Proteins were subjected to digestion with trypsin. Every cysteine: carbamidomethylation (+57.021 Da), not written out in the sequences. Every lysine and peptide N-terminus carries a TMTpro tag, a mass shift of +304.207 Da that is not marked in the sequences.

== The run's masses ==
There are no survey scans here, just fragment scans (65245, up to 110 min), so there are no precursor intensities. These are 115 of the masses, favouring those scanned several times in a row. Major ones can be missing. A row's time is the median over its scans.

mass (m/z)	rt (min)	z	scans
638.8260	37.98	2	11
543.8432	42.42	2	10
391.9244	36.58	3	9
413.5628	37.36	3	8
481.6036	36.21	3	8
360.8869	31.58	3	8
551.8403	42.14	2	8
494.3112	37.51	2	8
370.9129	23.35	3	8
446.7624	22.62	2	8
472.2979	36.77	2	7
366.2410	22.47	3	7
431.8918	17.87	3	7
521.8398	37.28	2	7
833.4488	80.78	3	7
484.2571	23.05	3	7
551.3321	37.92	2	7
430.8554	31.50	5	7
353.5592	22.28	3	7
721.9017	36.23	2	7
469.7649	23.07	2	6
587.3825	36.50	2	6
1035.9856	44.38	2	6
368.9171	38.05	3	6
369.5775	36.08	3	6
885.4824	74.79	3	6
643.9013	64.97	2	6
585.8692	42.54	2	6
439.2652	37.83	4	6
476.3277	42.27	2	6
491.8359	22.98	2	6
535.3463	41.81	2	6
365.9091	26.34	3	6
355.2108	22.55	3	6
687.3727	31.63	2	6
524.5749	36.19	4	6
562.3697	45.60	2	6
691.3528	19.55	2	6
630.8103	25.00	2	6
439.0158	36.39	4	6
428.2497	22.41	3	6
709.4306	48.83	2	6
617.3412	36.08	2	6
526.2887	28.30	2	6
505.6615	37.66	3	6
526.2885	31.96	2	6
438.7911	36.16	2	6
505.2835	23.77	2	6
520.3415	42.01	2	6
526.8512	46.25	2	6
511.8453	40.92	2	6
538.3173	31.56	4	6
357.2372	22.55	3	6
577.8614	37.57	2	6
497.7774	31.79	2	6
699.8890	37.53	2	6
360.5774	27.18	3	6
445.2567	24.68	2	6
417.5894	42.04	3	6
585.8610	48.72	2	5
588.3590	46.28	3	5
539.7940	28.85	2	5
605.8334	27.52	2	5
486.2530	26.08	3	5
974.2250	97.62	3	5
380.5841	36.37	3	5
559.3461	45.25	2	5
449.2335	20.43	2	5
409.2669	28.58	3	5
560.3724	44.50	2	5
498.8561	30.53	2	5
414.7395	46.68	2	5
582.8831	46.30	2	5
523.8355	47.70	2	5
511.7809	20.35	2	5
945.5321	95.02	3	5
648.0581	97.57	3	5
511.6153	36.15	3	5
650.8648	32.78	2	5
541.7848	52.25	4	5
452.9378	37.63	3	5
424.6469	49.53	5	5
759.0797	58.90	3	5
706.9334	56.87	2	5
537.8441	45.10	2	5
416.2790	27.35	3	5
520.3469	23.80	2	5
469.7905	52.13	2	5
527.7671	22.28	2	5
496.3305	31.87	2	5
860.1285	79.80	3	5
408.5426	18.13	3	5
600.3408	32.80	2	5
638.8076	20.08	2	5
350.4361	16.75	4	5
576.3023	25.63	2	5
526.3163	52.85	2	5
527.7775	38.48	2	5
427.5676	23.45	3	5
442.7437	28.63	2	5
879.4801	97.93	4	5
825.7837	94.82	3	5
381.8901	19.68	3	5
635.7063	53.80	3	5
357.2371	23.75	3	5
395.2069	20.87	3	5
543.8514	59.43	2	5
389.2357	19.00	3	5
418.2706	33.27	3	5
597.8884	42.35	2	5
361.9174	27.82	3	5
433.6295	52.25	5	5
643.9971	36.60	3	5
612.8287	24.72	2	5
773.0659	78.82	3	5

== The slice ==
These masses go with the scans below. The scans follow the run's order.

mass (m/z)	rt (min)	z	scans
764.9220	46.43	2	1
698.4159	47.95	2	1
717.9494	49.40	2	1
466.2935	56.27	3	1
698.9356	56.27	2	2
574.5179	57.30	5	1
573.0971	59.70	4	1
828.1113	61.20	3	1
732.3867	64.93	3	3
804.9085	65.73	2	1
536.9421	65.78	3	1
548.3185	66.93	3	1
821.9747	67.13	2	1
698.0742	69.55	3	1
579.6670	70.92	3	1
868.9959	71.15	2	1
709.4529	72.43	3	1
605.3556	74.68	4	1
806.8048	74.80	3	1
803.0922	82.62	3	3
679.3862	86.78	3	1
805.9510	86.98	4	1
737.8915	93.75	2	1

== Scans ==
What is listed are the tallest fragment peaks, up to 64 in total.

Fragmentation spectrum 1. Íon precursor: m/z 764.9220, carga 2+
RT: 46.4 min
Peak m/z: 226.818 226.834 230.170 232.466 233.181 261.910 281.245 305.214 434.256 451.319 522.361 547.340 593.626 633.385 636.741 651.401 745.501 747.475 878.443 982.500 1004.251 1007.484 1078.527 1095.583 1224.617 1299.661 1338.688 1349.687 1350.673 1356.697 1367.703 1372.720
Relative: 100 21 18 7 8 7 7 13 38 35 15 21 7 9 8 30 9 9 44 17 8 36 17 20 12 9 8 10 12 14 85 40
Best candidate: ELTDDEAK
Confidence in the match: secure, 99%
Annotated peaks: 305.214 = whole tag, 434.256 = b1, 451.319 = y1, 522.361 = y2, 547.340 = b2, 633.385 = y3-H2O, 651.401 = y3, 878.443 = b5, 982.500 = y6, 1007.484 = b6, 1078.527 = b7, 1095.583 = y7

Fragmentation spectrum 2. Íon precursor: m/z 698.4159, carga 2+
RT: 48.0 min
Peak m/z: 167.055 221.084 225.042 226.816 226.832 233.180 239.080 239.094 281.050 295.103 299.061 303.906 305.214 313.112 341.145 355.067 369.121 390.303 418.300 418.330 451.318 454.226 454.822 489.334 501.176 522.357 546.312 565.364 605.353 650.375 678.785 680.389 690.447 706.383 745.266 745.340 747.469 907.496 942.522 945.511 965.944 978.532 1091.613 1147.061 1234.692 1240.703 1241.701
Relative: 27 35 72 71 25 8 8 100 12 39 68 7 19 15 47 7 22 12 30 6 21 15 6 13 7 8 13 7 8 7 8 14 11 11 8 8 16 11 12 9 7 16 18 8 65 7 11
Best candidate: IACGPAAK
Confidence in the match: secure, 99%
Annotated peaks: 305.214 = whole tag, 390.303 = a1, 418.300 = b1, 451.318 = y1, 489.334 = b2, 522.357 = y2, 690.447 = y4, 706.383 = b4, 747.469 = y5, 907.496 = y6, 945.511 = b7, 978.532 = y7

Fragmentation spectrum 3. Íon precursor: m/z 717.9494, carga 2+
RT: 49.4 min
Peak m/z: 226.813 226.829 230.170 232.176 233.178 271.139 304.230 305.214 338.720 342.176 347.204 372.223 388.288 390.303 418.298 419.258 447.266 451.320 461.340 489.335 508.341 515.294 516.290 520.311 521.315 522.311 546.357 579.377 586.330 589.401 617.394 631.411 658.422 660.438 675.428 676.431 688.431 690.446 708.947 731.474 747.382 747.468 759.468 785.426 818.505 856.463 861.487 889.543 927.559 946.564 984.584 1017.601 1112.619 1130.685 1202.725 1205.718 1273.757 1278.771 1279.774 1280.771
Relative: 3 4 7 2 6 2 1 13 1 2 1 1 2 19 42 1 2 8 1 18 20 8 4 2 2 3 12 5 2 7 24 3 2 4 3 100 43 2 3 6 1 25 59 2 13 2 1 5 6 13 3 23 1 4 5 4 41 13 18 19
Best candidate: IAGAAAPAGK
Confidence in the match: secure, 99%
Annotated peaks: 271.139 = int. AGAA, 305.214 = whole tag, 390.303 = a1, 418.298 = b1, 451.320 = y1, 461.340 = a2, 489.335 = b2, 508.341 = y2, 546.357 = b3, 579.377 = y3, 589.401 = a4, 617.394 = b4, 658.422 = y4-H2O, 660.438 = a5, 676.431 = y4, 688.431 = b5, 708.947 = prec-H2O 2+, 731.474 = a6, 747.468 = y5, 759.468 = b6, 818.505 = y6, 889.543 = y7, 927.559 = b8, 946.564 = y8, 984.584 = b9, 1017.601 = y9

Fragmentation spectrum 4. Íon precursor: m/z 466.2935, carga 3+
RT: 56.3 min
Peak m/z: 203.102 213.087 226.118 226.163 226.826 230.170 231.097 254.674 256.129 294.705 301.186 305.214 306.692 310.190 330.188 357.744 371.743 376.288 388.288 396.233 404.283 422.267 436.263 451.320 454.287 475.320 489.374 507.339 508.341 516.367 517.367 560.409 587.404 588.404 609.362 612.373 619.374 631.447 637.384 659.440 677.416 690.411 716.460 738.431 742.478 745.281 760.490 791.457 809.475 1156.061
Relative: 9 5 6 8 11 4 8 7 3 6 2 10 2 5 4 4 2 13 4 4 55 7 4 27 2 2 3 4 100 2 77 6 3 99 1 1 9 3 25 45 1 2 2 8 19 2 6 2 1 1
Best candidate: VLAATEGK
Confidence in the match: secure, 99%
Annotated peaks: 203.102 = int. TE-CO, 213.087 = int. TE-H2O, 226.163 = y1 2+, 231.097 = int. TE, 254.674 = y2 2+, 305.214 = whole tag, 310.190 = y3-H2O 2+, 376.288 = a1, 396.233 = y5-H2O 2+, 404.283 = b1, 451.320 = y1, 489.374 = a2, 508.341 = y2, 517.367 = b2, 560.409 = a3, 588.404 = b3, 619.374 = y3-H2O, 631.447 = a4, 637.384 = y3, 659.440 = b4, 738.431 = y4, 742.478 = b5-H2O, 760.490 = b5, 791.457 = y5-H2O, 809.475 = y5

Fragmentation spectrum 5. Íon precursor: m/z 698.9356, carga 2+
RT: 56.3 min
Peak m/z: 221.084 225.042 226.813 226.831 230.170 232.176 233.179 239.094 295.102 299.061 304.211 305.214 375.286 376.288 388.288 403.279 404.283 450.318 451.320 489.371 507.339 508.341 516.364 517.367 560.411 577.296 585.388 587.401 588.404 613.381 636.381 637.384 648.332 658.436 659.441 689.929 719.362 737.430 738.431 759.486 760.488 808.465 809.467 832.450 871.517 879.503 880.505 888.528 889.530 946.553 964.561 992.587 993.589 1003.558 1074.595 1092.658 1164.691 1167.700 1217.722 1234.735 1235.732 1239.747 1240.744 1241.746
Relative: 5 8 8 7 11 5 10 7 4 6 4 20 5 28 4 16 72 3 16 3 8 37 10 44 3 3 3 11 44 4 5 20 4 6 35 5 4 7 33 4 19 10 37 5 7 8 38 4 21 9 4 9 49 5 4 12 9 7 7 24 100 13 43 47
The same neutral mass as scan 4, in a different charge state and at about the same time. The peaks in common include that scan's b3, b4, b5, y1, y2, y3, y4 and y5.
Best candidate: VLAATEGK
Confidence in the match: secure, 99%
Annotated peaks: 305.214 = whole tag, 376.288 = a1, 404.283 = b1, 451.320 = y1, 489.371 = a2, 508.341 = y2, 517.367 = b2, 560.411 = a3, 588.404 = b3, 637.384 = y3, 659.441 = b4, 689.929 = prec-H2O 2+, 738.431 = y4, 760.488 = b5, 809.467 = y5, 871.517 = b6-H2O, 880.505 = y6, 889.530 = b6, 946.553 = b7, 993.589 = y7

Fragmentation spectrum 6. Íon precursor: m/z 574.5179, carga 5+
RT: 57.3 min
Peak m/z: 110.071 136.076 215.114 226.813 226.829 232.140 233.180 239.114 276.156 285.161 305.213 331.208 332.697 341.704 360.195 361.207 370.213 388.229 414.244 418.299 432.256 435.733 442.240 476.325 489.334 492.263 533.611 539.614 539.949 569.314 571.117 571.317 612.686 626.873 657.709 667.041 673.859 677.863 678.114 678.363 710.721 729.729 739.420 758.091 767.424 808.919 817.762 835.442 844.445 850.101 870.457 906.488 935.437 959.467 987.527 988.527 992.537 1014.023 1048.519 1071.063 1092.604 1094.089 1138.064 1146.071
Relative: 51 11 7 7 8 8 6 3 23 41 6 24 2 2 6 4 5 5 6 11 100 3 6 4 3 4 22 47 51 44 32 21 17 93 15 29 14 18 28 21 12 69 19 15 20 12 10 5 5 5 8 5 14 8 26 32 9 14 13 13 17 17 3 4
Best candidate: ITKGEDLREQGYMGLHTVGR
Confidence in the match: secure, 99%
Annotated peaks: 110.071 = imm. H, 136.076 = imm. Y, 215.114 = y2-NH3, 232.140 = y2, 239.114 = int. HT, 276.156 = y5-H2O 2+, 285.161 = y5 2+, 305.213 = whole tag, 331.208 = y3, 332.697 = y6-H2O 2+, 341.704 = y6 2+, 361.207 = y7-H2O 2+, 370.213 = y7 2+, 414.244 = y4-H2O, 418.299 = b1, 432.256 = y4, 435.733 = y8 2+, 476.325 = b3 2+, 539.614 = y14 3+, 539.949 = y14 3+ M+1, 569.314 = y5, 571.117 = prec-NH3 5+, 571.317 = prec-NH3 5+ M+1, 612.686 = b11 3+, 626.873 = b6 2+, 667.041 = b12 3+, 710.721 = b13 3+, 729.729 = b14 3+, 739.420 = y7, 767.424 = b15 3+, 808.919 = y14 2+, 817.762 = y19 3+, 870.457 = y8, 959.467 = y17 2+, 1094.089 = b14 2+

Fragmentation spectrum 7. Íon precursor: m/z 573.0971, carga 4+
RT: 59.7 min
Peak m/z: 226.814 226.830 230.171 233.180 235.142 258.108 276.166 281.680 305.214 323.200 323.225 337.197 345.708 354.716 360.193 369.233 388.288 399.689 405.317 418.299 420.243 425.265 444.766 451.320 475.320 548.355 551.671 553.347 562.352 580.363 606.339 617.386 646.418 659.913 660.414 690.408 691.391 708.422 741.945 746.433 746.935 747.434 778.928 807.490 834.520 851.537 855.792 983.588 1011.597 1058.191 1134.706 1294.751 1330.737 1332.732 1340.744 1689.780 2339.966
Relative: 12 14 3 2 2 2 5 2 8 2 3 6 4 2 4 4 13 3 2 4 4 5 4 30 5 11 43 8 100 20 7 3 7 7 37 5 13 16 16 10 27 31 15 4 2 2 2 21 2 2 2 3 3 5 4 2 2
Best candidate: LDGTKPVYVQEK
Confidence in the match: secure, 98%
Annotated peaks: 258.108 = int. QE, 281.680 = y2-H2O 2+, 305.214 = whole tag, 345.708 = y3-H2O 2+, 354.716 = y3 2+, 360.193 = int. PVY, 418.299 = b1, 451.320 = y1, 553.347 = b5-H2O 2+, 562.352 = b5 2+, 580.363 = y2, 660.414 = b7 2+, 690.408 = y3-H2O, 691.391 = b4, 708.422 = y3, 741.945 = b8 2+, 807.490 = y4

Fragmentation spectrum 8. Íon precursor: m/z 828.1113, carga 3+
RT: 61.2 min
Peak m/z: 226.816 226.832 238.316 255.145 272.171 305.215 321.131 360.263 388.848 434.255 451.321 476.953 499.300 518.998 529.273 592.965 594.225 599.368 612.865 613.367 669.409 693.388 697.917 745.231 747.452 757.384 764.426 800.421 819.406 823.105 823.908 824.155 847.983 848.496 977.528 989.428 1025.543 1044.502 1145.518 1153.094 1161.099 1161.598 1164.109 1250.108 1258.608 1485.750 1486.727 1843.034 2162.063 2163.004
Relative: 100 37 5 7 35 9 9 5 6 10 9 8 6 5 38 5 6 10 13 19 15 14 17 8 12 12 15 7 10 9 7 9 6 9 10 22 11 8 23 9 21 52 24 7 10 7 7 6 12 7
Best candidate: EKMGGLLGVSNGSDQEPR
Confidence in the match: secure, 99%
Annotated peaks: 255.145 = y2-NH3, 272.171 = y2, 305.215 = whole tag, 434.255 = b1, 499.300 = b3 2+, 529.273 = y4, 612.865 = b6 2+, 613.367 = b6 2+ M+1, 669.409 = b7 2+, 697.917 = b8 2+, 747.452 = b9 2+, 847.983 = b11 2+, 977.528 = b14 2+, 989.428 = y9, 1145.518 = y11, 1258.608 = y12

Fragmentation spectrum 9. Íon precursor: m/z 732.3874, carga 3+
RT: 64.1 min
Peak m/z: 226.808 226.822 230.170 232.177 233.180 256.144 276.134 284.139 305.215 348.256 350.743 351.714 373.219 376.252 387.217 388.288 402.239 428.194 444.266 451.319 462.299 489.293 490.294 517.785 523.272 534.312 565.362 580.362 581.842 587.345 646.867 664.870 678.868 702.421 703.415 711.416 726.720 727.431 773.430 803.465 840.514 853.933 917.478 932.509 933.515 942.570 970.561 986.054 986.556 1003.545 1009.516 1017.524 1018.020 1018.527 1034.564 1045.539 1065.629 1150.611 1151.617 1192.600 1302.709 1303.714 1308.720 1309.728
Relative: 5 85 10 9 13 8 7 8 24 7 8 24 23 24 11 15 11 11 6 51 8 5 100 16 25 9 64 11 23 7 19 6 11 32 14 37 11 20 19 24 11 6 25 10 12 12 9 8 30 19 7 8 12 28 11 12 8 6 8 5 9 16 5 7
Best candidate: SNPWQQFAETHNK
Confidence in the match: secure, 99%
Annotated peaks: 305.215 = whole tag, 351.714 = y3 2+, 402.239 = y4 2+, 451.319 = y1, 565.362 = y2, 702.421 = y3, 726.720 = prec-NH3 3+, 803.465 = y4, 917.478 = b5, 932.509 = y5, 1003.545 = y6, 1045.539 = b6, 1150.611 = y7, 1151.617 = y7 M+1, 1192.600 = b7
Another precursor seems to contribute: RVPETM[+15.9949]PPQLFEK (3+, m/z 732.75): 580.362 = y2, 727.431 = y3, 840.514 = y4, 1034.564 = b6, 1065.629 = y6

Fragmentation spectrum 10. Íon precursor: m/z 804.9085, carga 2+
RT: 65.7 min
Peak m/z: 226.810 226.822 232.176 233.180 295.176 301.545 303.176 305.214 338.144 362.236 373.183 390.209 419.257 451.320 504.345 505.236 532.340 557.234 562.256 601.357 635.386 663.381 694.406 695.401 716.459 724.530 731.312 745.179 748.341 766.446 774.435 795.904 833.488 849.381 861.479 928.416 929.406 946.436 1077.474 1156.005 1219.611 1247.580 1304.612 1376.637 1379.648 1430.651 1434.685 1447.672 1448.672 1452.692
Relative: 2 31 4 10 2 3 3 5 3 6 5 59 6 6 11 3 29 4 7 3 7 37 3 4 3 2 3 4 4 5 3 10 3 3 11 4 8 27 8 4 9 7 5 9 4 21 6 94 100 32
Best candidate: GGLMPTWGDSQR
Confidence in the match: secure, 99%
Annotated peaks: 303.176 = y2, 305.214 = whole tag, 362.236 = b1, 373.183 = y3-NH3, 390.209 = y3, 419.257 = b2, 504.345 = a3, 505.236 = y4, 532.340 = b3, 557.234 = int. PTWGD, 562.256 = y5, 635.386 = a4, 663.381 = b4, 731.312 = y6-NH3, 748.341 = y6, 795.904 = prec-H2O 2+, 833.488 = a6, 849.381 = y7, 861.479 = b6, 928.416 = y8-H2O, 929.406 = y8-NH3, 946.436 = y8, 1077.474 = y9, 1219.611 = b9, 1247.580 = y11, 1434.685 = b11

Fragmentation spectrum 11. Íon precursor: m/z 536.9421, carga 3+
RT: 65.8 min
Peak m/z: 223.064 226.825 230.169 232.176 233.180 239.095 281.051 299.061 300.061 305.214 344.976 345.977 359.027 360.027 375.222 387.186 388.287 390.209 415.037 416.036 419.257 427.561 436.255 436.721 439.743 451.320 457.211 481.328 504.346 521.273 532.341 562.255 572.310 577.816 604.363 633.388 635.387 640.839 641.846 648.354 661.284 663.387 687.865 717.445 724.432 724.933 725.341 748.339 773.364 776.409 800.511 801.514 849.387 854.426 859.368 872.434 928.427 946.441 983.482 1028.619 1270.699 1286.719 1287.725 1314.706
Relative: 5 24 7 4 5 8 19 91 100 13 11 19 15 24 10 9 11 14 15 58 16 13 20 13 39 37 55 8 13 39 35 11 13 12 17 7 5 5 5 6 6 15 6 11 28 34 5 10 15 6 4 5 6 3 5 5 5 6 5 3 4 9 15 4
Same neutral mass as scan 10, at another charge and at about the same time. The peaks in common include scan 10's b2, b3, b4, y3, y5, y6, y7 and y8.
Best candidate: GGLMPTWGDSQR
Confidence in the match: probable, 90%
Annotated peaks: 305.214 = whole tag, 390.209 = y3, 419.257 = b2, 504.346 = a3, 532.341 = b3, 562.255 = y5, 635.387 = a4, 663.387 = b4, 748.339 = y6, 849.387 = y7, 928.427 = y8-H2O, 946.441 = y8

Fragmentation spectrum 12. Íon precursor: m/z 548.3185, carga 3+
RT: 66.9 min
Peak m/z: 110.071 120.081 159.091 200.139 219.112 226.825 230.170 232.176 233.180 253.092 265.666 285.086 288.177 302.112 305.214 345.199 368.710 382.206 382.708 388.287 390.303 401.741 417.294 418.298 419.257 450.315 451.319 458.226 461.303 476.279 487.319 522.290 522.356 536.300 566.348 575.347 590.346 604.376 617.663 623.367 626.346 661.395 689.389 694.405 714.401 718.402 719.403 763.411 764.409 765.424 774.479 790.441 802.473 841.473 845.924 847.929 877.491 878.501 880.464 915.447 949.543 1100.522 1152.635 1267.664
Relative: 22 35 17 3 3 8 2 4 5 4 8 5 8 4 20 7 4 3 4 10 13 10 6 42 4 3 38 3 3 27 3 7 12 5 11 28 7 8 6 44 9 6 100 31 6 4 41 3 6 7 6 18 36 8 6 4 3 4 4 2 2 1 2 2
Best candidate: NGVNLFAGDK
Confidence in the match: secure, 99%
Annotated peaks: 120.081 = imm. F, 219.112 = int. FA, 305.214 = whole tag, 419.257 = b1, 451.319 = y1, 476.279 = b2, 566.348 = y2, 575.347 = b3, 623.367 = y3, 661.395 = a4, 689.389 = b4, 694.405 = y4, 774.479 = a5, 802.473 = b5, 841.473 = y5, 949.543 = b6

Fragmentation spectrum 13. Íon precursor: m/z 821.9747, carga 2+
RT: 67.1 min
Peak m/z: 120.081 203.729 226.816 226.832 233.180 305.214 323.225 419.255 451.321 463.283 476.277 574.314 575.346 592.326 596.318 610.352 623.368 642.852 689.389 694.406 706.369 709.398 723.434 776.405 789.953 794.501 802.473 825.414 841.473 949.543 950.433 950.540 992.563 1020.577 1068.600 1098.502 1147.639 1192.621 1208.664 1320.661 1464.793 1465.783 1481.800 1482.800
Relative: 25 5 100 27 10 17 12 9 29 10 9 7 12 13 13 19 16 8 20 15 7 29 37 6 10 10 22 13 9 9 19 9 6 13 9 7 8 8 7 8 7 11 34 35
The same neutral mass as scan 12, at another charge and at about the same time. The peaks in common include scan 12's b3, b4, b5, b6, y1, y3, y4 and y5.
Best candidate: NGVNLFAGDK
Confidence in the match: secure, 99%
Annotated peaks: 120.081 = imm. F, 305.214 = whole tag, 419.255 = b1, 451.321 = y1, 476.277 = b2, 575.346 = b3, 623.368 = y3, 689.389 = b4, 694.406 = y4, 802.473 = b5, 841.473 = y5, 949.543 = b6, 950.540 = b6 M+1, 1020.577 = b7, 1068.600 = y7, 1192.621 = b9

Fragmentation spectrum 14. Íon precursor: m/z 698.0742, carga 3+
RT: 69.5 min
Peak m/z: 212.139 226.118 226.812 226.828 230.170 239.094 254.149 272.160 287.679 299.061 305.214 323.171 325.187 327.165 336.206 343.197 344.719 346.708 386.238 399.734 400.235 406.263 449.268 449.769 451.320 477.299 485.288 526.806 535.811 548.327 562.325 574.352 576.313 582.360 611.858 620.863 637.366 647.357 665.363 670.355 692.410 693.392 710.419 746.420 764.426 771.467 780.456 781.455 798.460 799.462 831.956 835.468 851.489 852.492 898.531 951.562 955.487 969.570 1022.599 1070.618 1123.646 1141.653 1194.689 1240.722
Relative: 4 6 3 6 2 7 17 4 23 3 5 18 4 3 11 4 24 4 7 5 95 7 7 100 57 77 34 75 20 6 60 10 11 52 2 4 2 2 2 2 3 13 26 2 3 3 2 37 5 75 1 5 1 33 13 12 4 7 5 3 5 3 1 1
Best candidate: TAPPQVATAVAAQMK
Confidence in the match: secure, 99%
Annotated peaks: 226.118 = int. PQ, 254.149 = int. VAT-H2O, 272.160 = int. VAT, 305.214 = whole tag, 323.171 = int. PPQ, 325.187 = int. PQV, 343.197 = int. VATA, 406.263 = b1, 451.320 = y1, 477.299 = b2, 562.325 = y8 2+, 574.352 = b3, 582.360 = y2, 692.410 = y3-H2O, 693.392 = y3-NH3, 710.419 = y3, 764.426 = y4-NH3, 771.467 = a5, 781.455 = y4, 799.462 = b5, 835.468 = y5-NH3, 852.492 = y5, 898.531 = b6, 951.562 = y6, 969.570 = b7, 1022.599 = y7, 1070.618 = b8, 1123.646 = y8, 1141.653 = b9, 1194.689 = y9, 1240.722 = b10

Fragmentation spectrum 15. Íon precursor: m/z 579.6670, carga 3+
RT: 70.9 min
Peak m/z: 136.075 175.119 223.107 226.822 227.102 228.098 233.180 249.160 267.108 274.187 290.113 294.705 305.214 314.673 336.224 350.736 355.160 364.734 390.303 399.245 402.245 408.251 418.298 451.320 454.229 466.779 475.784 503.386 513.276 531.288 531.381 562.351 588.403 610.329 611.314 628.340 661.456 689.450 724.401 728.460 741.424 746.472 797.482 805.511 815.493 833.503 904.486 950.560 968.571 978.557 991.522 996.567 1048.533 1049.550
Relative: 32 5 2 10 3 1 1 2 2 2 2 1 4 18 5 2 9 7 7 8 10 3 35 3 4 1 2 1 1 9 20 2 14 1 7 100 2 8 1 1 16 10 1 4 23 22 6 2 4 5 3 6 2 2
Best candidate: IIGTGSYLPEQVR
Confidence in the match: secure, 99%
Annotated peaks: 136.075 = imm. Y, 175.119 = y1, 227.102 = int. PE, 274.187 = y2, 305.214 = whole tag, 314.673 = y5 2+, 355.160 = int. PEQ, 390.303 = a1, 402.245 = y3, 418.298 = b1, 454.229 = int. PEQV, 503.386 = a2, 513.276 = y4-H2O, 531.288 = y4, 531.381 = b2, 588.403 = b3, 610.329 = y5-H2O, 611.314 = y5-NH3, 628.340 = y5, 661.456 = a4, 689.450 = b4, 724.401 = y6-NH3, 728.460 = b5-H2O, 741.424 = y6, 746.472 = b5, 805.511 = a6, 815.493 = b6-H2O, 833.503 = b6, 904.486 = y7, 968.571 = a7, 978.557 = b7-H2O, 991.522 = y8, 996.567 = b7, 1048.533 = y9

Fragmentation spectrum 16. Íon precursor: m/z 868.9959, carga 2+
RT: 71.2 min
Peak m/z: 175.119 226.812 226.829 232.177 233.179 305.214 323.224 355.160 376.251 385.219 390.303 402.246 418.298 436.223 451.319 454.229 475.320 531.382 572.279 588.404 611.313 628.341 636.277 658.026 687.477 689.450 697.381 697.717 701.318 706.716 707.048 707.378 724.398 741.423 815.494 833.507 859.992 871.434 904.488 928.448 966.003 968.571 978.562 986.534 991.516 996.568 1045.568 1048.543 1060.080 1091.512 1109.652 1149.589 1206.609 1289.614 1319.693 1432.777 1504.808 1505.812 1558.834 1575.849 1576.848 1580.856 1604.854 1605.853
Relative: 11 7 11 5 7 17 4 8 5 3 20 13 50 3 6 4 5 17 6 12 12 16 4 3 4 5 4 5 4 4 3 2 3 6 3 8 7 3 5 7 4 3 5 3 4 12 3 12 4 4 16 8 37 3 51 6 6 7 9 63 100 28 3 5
The same neutral mass as scan 15, in a different charge state and at about the same time. The peaks in common include scan 15's b7, y1, y3, y5, y6, y7, y8 and y9.
Best candidate: IIGTGSYLPEQVR
Confidence in the match: secure, 99%
Annotated peaks: 175.119 = y1, 305.214 = whole tag, 355.160 = int. PEQ, 385.219 = y3-NH3, 390.303 = a1, 402.246 = y3, 418.298 = b1, 454.229 = int. PEQV, 531.382 = b2, 588.404 = b3, 611.313 = y5-NH3, 628.341 = y5, 689.450 = b4, 724.398 = y6-NH3, 741.423 = y6, 815.494 = b6-H2O, 833.507 = b6, 859.992 = prec-H2O 2+, 904.488 = y7, 968.571 = a7, 978.562 = b7-H2O, 991.516 = y8, 996.568 = b7, 1048.543 = y9, 1109.652 = b8, 1149.589 = y10, 1206.609 = y11, 1319.693 = y12

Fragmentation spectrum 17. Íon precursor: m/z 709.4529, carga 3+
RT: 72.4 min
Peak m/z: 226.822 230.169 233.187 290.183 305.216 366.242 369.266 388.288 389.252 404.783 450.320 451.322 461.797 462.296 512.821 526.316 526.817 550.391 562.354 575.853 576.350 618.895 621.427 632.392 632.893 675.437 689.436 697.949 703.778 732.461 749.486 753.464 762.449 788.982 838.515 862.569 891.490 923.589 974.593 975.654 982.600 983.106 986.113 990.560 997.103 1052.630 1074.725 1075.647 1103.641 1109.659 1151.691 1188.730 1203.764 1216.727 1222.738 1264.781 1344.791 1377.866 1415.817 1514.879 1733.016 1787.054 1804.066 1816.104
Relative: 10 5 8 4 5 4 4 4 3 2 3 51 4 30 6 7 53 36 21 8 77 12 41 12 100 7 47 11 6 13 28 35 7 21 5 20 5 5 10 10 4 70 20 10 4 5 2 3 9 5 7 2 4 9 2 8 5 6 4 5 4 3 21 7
Best candidate: KADEVLLQAVK
Confidence in the match: secure, 99%
Annotated peaks: 305.216 = whole tag, 369.266 = b1 2+, 404.783 = b2 2+, 451.322 = y1, 462.296 = b3 2+, 526.817 = b4 2+, 550.391 = y2, 576.350 = b5 2+, 621.427 = y3, 632.893 = b6 2+, 689.436 = b7 2+, 703.778 = prec-NH3 3+, 732.461 = y4-NH3, 749.486 = y4, 753.464 = b8 2+, 788.982 = b9 2+, 838.515 = b10 2+, 862.569 = y5, 923.589 = b3, 975.654 = y6, 1052.630 = b4, 1074.725 = y7, 1151.691 = b5, 1203.764 = y8, 1264.781 = b6, 1377.866 = b7

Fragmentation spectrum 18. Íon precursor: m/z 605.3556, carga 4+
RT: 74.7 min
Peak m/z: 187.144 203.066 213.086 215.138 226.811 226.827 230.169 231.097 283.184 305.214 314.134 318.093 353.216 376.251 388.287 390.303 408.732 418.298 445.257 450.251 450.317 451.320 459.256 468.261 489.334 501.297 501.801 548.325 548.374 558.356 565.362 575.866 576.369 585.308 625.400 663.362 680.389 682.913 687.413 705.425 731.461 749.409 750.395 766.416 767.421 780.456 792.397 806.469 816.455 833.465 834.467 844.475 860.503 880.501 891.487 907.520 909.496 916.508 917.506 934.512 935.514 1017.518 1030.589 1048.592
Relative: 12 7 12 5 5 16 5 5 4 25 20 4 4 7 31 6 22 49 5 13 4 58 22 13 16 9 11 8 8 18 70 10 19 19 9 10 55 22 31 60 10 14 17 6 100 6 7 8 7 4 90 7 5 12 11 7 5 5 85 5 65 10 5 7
Best candidate: ALLEEGHDVYALVRPK
Confidence in the match: probable, 90%
Annotated peaks: 305.214 = whole tag, 376.251 = b1, 451.320 = y1, 489.334 = b2, 501.297 = y10 3+, 548.374 = y2, 575.866 = y7 2+, 585.308 = b8 2+, 625.400 = y8 2+, 682.913 = y9 2+, 731.461 = b4, 844.475 = y12 2+, 860.503 = b5

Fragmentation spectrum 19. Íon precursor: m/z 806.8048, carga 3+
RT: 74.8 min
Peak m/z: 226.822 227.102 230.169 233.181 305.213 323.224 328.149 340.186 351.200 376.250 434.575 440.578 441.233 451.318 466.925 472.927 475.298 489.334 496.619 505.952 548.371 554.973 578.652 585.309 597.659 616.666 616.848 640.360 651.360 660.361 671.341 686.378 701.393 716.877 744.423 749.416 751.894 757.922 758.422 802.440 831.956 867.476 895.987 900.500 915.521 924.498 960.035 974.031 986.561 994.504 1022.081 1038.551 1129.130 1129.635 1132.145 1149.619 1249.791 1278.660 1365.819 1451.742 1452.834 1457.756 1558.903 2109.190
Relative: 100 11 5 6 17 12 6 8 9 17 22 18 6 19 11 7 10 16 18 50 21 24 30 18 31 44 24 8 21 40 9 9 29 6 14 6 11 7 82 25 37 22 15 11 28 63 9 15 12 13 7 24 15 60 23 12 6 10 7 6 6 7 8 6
Same neutral mass as scan 18, at another charge and at about the same time. Shared peaks include that scan's b1, b2, b8 2+, y1 and y2.
Best candidate: ALLEEGHDVYALVRPK
Confidence in the match: probable, 90%
Annotated peaks: 305.213 = whole tag, 376.250 = b1, 451.318 = y1, 489.334 = b2, 548.371 = y2, 585.309 = b8 2+, 751.894 = b11 2+, 1022.081 = y15 2+, 1249.791 = y8, 1558.903 = y11

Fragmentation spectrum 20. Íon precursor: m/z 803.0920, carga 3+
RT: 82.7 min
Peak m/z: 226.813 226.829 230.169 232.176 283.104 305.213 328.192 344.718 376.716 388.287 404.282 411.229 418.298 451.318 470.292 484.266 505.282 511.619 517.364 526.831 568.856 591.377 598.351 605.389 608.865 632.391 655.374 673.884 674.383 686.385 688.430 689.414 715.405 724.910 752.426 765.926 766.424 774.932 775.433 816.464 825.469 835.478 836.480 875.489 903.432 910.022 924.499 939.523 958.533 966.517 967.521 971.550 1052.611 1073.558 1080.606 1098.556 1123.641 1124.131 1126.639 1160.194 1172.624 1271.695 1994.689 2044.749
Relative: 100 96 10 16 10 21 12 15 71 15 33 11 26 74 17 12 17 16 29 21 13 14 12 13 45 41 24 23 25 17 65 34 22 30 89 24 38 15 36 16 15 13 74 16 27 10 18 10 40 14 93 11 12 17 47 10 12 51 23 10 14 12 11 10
Best candidate: VIN[+0.9840]GFMIQGGGFEPGM[+15.9949]K
Confidence in the match: probable, 95%
Annotated peaks: 305.213 = whole tag, 328.192 = y3 2+, 344.718 = y4-CH4SO 2+, 376.716 = y4 2+, 404.282 = b1, 451.318 = y1, 517.364 = b2, 591.377 = y3-CH4SO, 598.351 = y2, 632.391 = b3, 655.374 = y3, 688.430 = y4-CH4SO, 689.414 = b4, 752.426 = y4, 836.480 = b5, 939.523 = a6, 967.521 = b6, 1052.611 = a7, 1080.606 = b7

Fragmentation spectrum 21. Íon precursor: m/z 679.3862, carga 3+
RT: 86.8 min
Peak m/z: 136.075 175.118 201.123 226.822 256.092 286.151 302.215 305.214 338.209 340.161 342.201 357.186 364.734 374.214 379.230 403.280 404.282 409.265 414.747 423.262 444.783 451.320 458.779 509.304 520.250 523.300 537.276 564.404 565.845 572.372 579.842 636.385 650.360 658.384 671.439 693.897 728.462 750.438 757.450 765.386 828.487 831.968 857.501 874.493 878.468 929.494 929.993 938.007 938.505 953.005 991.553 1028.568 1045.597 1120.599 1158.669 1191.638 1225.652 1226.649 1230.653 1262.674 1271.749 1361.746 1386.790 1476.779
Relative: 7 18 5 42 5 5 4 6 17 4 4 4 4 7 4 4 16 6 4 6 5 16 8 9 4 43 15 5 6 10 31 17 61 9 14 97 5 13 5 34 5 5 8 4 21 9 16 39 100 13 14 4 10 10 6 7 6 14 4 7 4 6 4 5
Best candidate: VRDVAAELLDIYAQR
Confidence in the match: secure, 99%
Annotated peaks: 136.075 = imm. Y, 175.118 = y1, 286.151 = y2-NH3, 305.214 = whole tag, 338.209 = b3 2+, 342.201 = int. LLD, 357.186 = y3-NH3, 374.214 = y3, 379.230 = b4-NH3 2+, 404.282 = b1, 414.747 = b5-NH3 2+, 423.262 = b5 2+, 458.779 = b6 2+, 520.250 = y4-NH3, 523.300 = b7 2+, 537.276 = y4, 579.842 = b8 2+, 636.385 = b9 2+, 650.360 = y5, 658.384 = b3-NH3, 693.897 = b10 2+, 750.438 = b11 2+, 757.450 = b4-NH3, 765.386 = y6, 828.487 = b5-NH3, 831.968 = b12 2+, 878.468 = y7, 991.553 = y8, 1028.568 = b7-NH3, 1045.597 = b7, 1120.599 = y9, 1158.669 = b8, 1191.638 = y10, 1262.674 = y11, 1271.749 = b9, 1361.746 = y12, 1386.790 = b10, 1476.779 = y13

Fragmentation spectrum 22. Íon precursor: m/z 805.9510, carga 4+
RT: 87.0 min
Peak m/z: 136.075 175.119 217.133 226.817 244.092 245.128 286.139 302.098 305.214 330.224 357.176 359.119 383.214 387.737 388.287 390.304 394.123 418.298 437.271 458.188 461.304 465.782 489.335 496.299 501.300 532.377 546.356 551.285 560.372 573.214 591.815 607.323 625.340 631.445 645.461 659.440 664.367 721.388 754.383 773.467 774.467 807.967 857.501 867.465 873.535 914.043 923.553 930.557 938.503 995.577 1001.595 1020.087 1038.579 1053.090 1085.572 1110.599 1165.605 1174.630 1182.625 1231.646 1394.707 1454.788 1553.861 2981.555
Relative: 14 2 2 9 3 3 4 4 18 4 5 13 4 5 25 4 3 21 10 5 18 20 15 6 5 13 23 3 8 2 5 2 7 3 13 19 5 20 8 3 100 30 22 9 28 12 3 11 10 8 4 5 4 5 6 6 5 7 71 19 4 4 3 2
Best candidate: IAGLDVGADDYLVKPFALEELHAR
Confidence in the match: secure, 99%
Annotated peaks: 136.075 = imm. Y, 175.119 = y1, 217.133 = int. PF-CO, 244.092 = int. GAD, 245.128 = int. PF, 286.139 = int. GLD, 302.098 = int. ADD, 305.214 = whole tag, 357.176 = int. AGLD, 359.119 = int. GADD, 383.214 = y3, 390.304 = a1, 394.123 = int. DDY, 418.298 = b1, 489.335 = b2, 496.299 = y4, 532.377 = int. VK, 546.356 = b3, 591.815 = y10 2+, 625.340 = y5, 631.445 = a4, 645.461 = int. LVK, 659.440 = b4, 754.383 = y6, 774.467 = b5, 807.967 = y11 2+, 857.501 = y12 2+, 867.465 = y7, 873.535 = b6, 914.043 = y13 2+, 930.557 = b7, 938.503 = y8, 995.577 = y14 2+, 1001.595 = b8, 1020.087 = b14 2+, 1053.090 = y15 2+, 1085.572 = y9, 1110.599 = y16 2+, 1165.605 = y10-NH3, 1174.630 = y18 2+, 1182.625 = y10, 1231.646 = b10, 1394.707 = b11

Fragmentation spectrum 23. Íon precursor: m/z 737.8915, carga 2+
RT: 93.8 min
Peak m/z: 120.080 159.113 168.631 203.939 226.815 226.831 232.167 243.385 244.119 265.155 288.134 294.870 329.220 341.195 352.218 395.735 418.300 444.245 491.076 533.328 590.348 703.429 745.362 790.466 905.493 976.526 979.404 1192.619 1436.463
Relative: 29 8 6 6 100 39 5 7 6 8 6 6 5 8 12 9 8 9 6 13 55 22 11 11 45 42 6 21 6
Best candidate: LDGLSDAFSVF
Confidence in the match: secure, 99%
Annotated peaks: 120.080 = imm. F, 265.155 = y2, 418.300 = b1, 533.328 = b2, 590.348 = b3, 703.429 = b4, 790.466 = b5, 905.493 = b6, 976.526 = b7, 1192.619 = b9-H2O

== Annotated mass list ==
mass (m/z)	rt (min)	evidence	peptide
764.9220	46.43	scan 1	ELTDDEAK
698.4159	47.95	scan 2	IACGPAAK
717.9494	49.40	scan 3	IAGAAAPAGK
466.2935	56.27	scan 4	VLAATEGK
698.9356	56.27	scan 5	VLAATEGK
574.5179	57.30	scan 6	ITKGEDLREQGYMGLHTVGR
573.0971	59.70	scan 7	LDGTKPVYVQEK
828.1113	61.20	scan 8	EKMGGLLGVSNGSDQEPR
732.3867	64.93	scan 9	SNPWQQFAETHNK
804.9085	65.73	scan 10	GGLMPTWGDSQR
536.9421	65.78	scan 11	GGLMPTWGDSQR
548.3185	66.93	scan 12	NGVNLFAGDK
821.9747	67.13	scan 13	NGVNLFAGDK
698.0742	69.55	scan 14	TAPPQVATAVAAQMK
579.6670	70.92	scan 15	IIGTGSYLPEQVR
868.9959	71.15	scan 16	IIGTGSYLPEQVR
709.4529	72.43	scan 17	KADEVLLQAVK
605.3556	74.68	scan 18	ALLEEGHDVYALVRPK
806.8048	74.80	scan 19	ALLEEGHDVYALVRPK
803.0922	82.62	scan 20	VIN[+0.9840]GFMIQGGGFEPGM[+15.9949]K
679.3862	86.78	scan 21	VRDVAAELLDIYAQR
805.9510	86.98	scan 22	IAGLDVGADDYLVKPFALEELHAR
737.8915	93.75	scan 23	LDGLSDAFSVF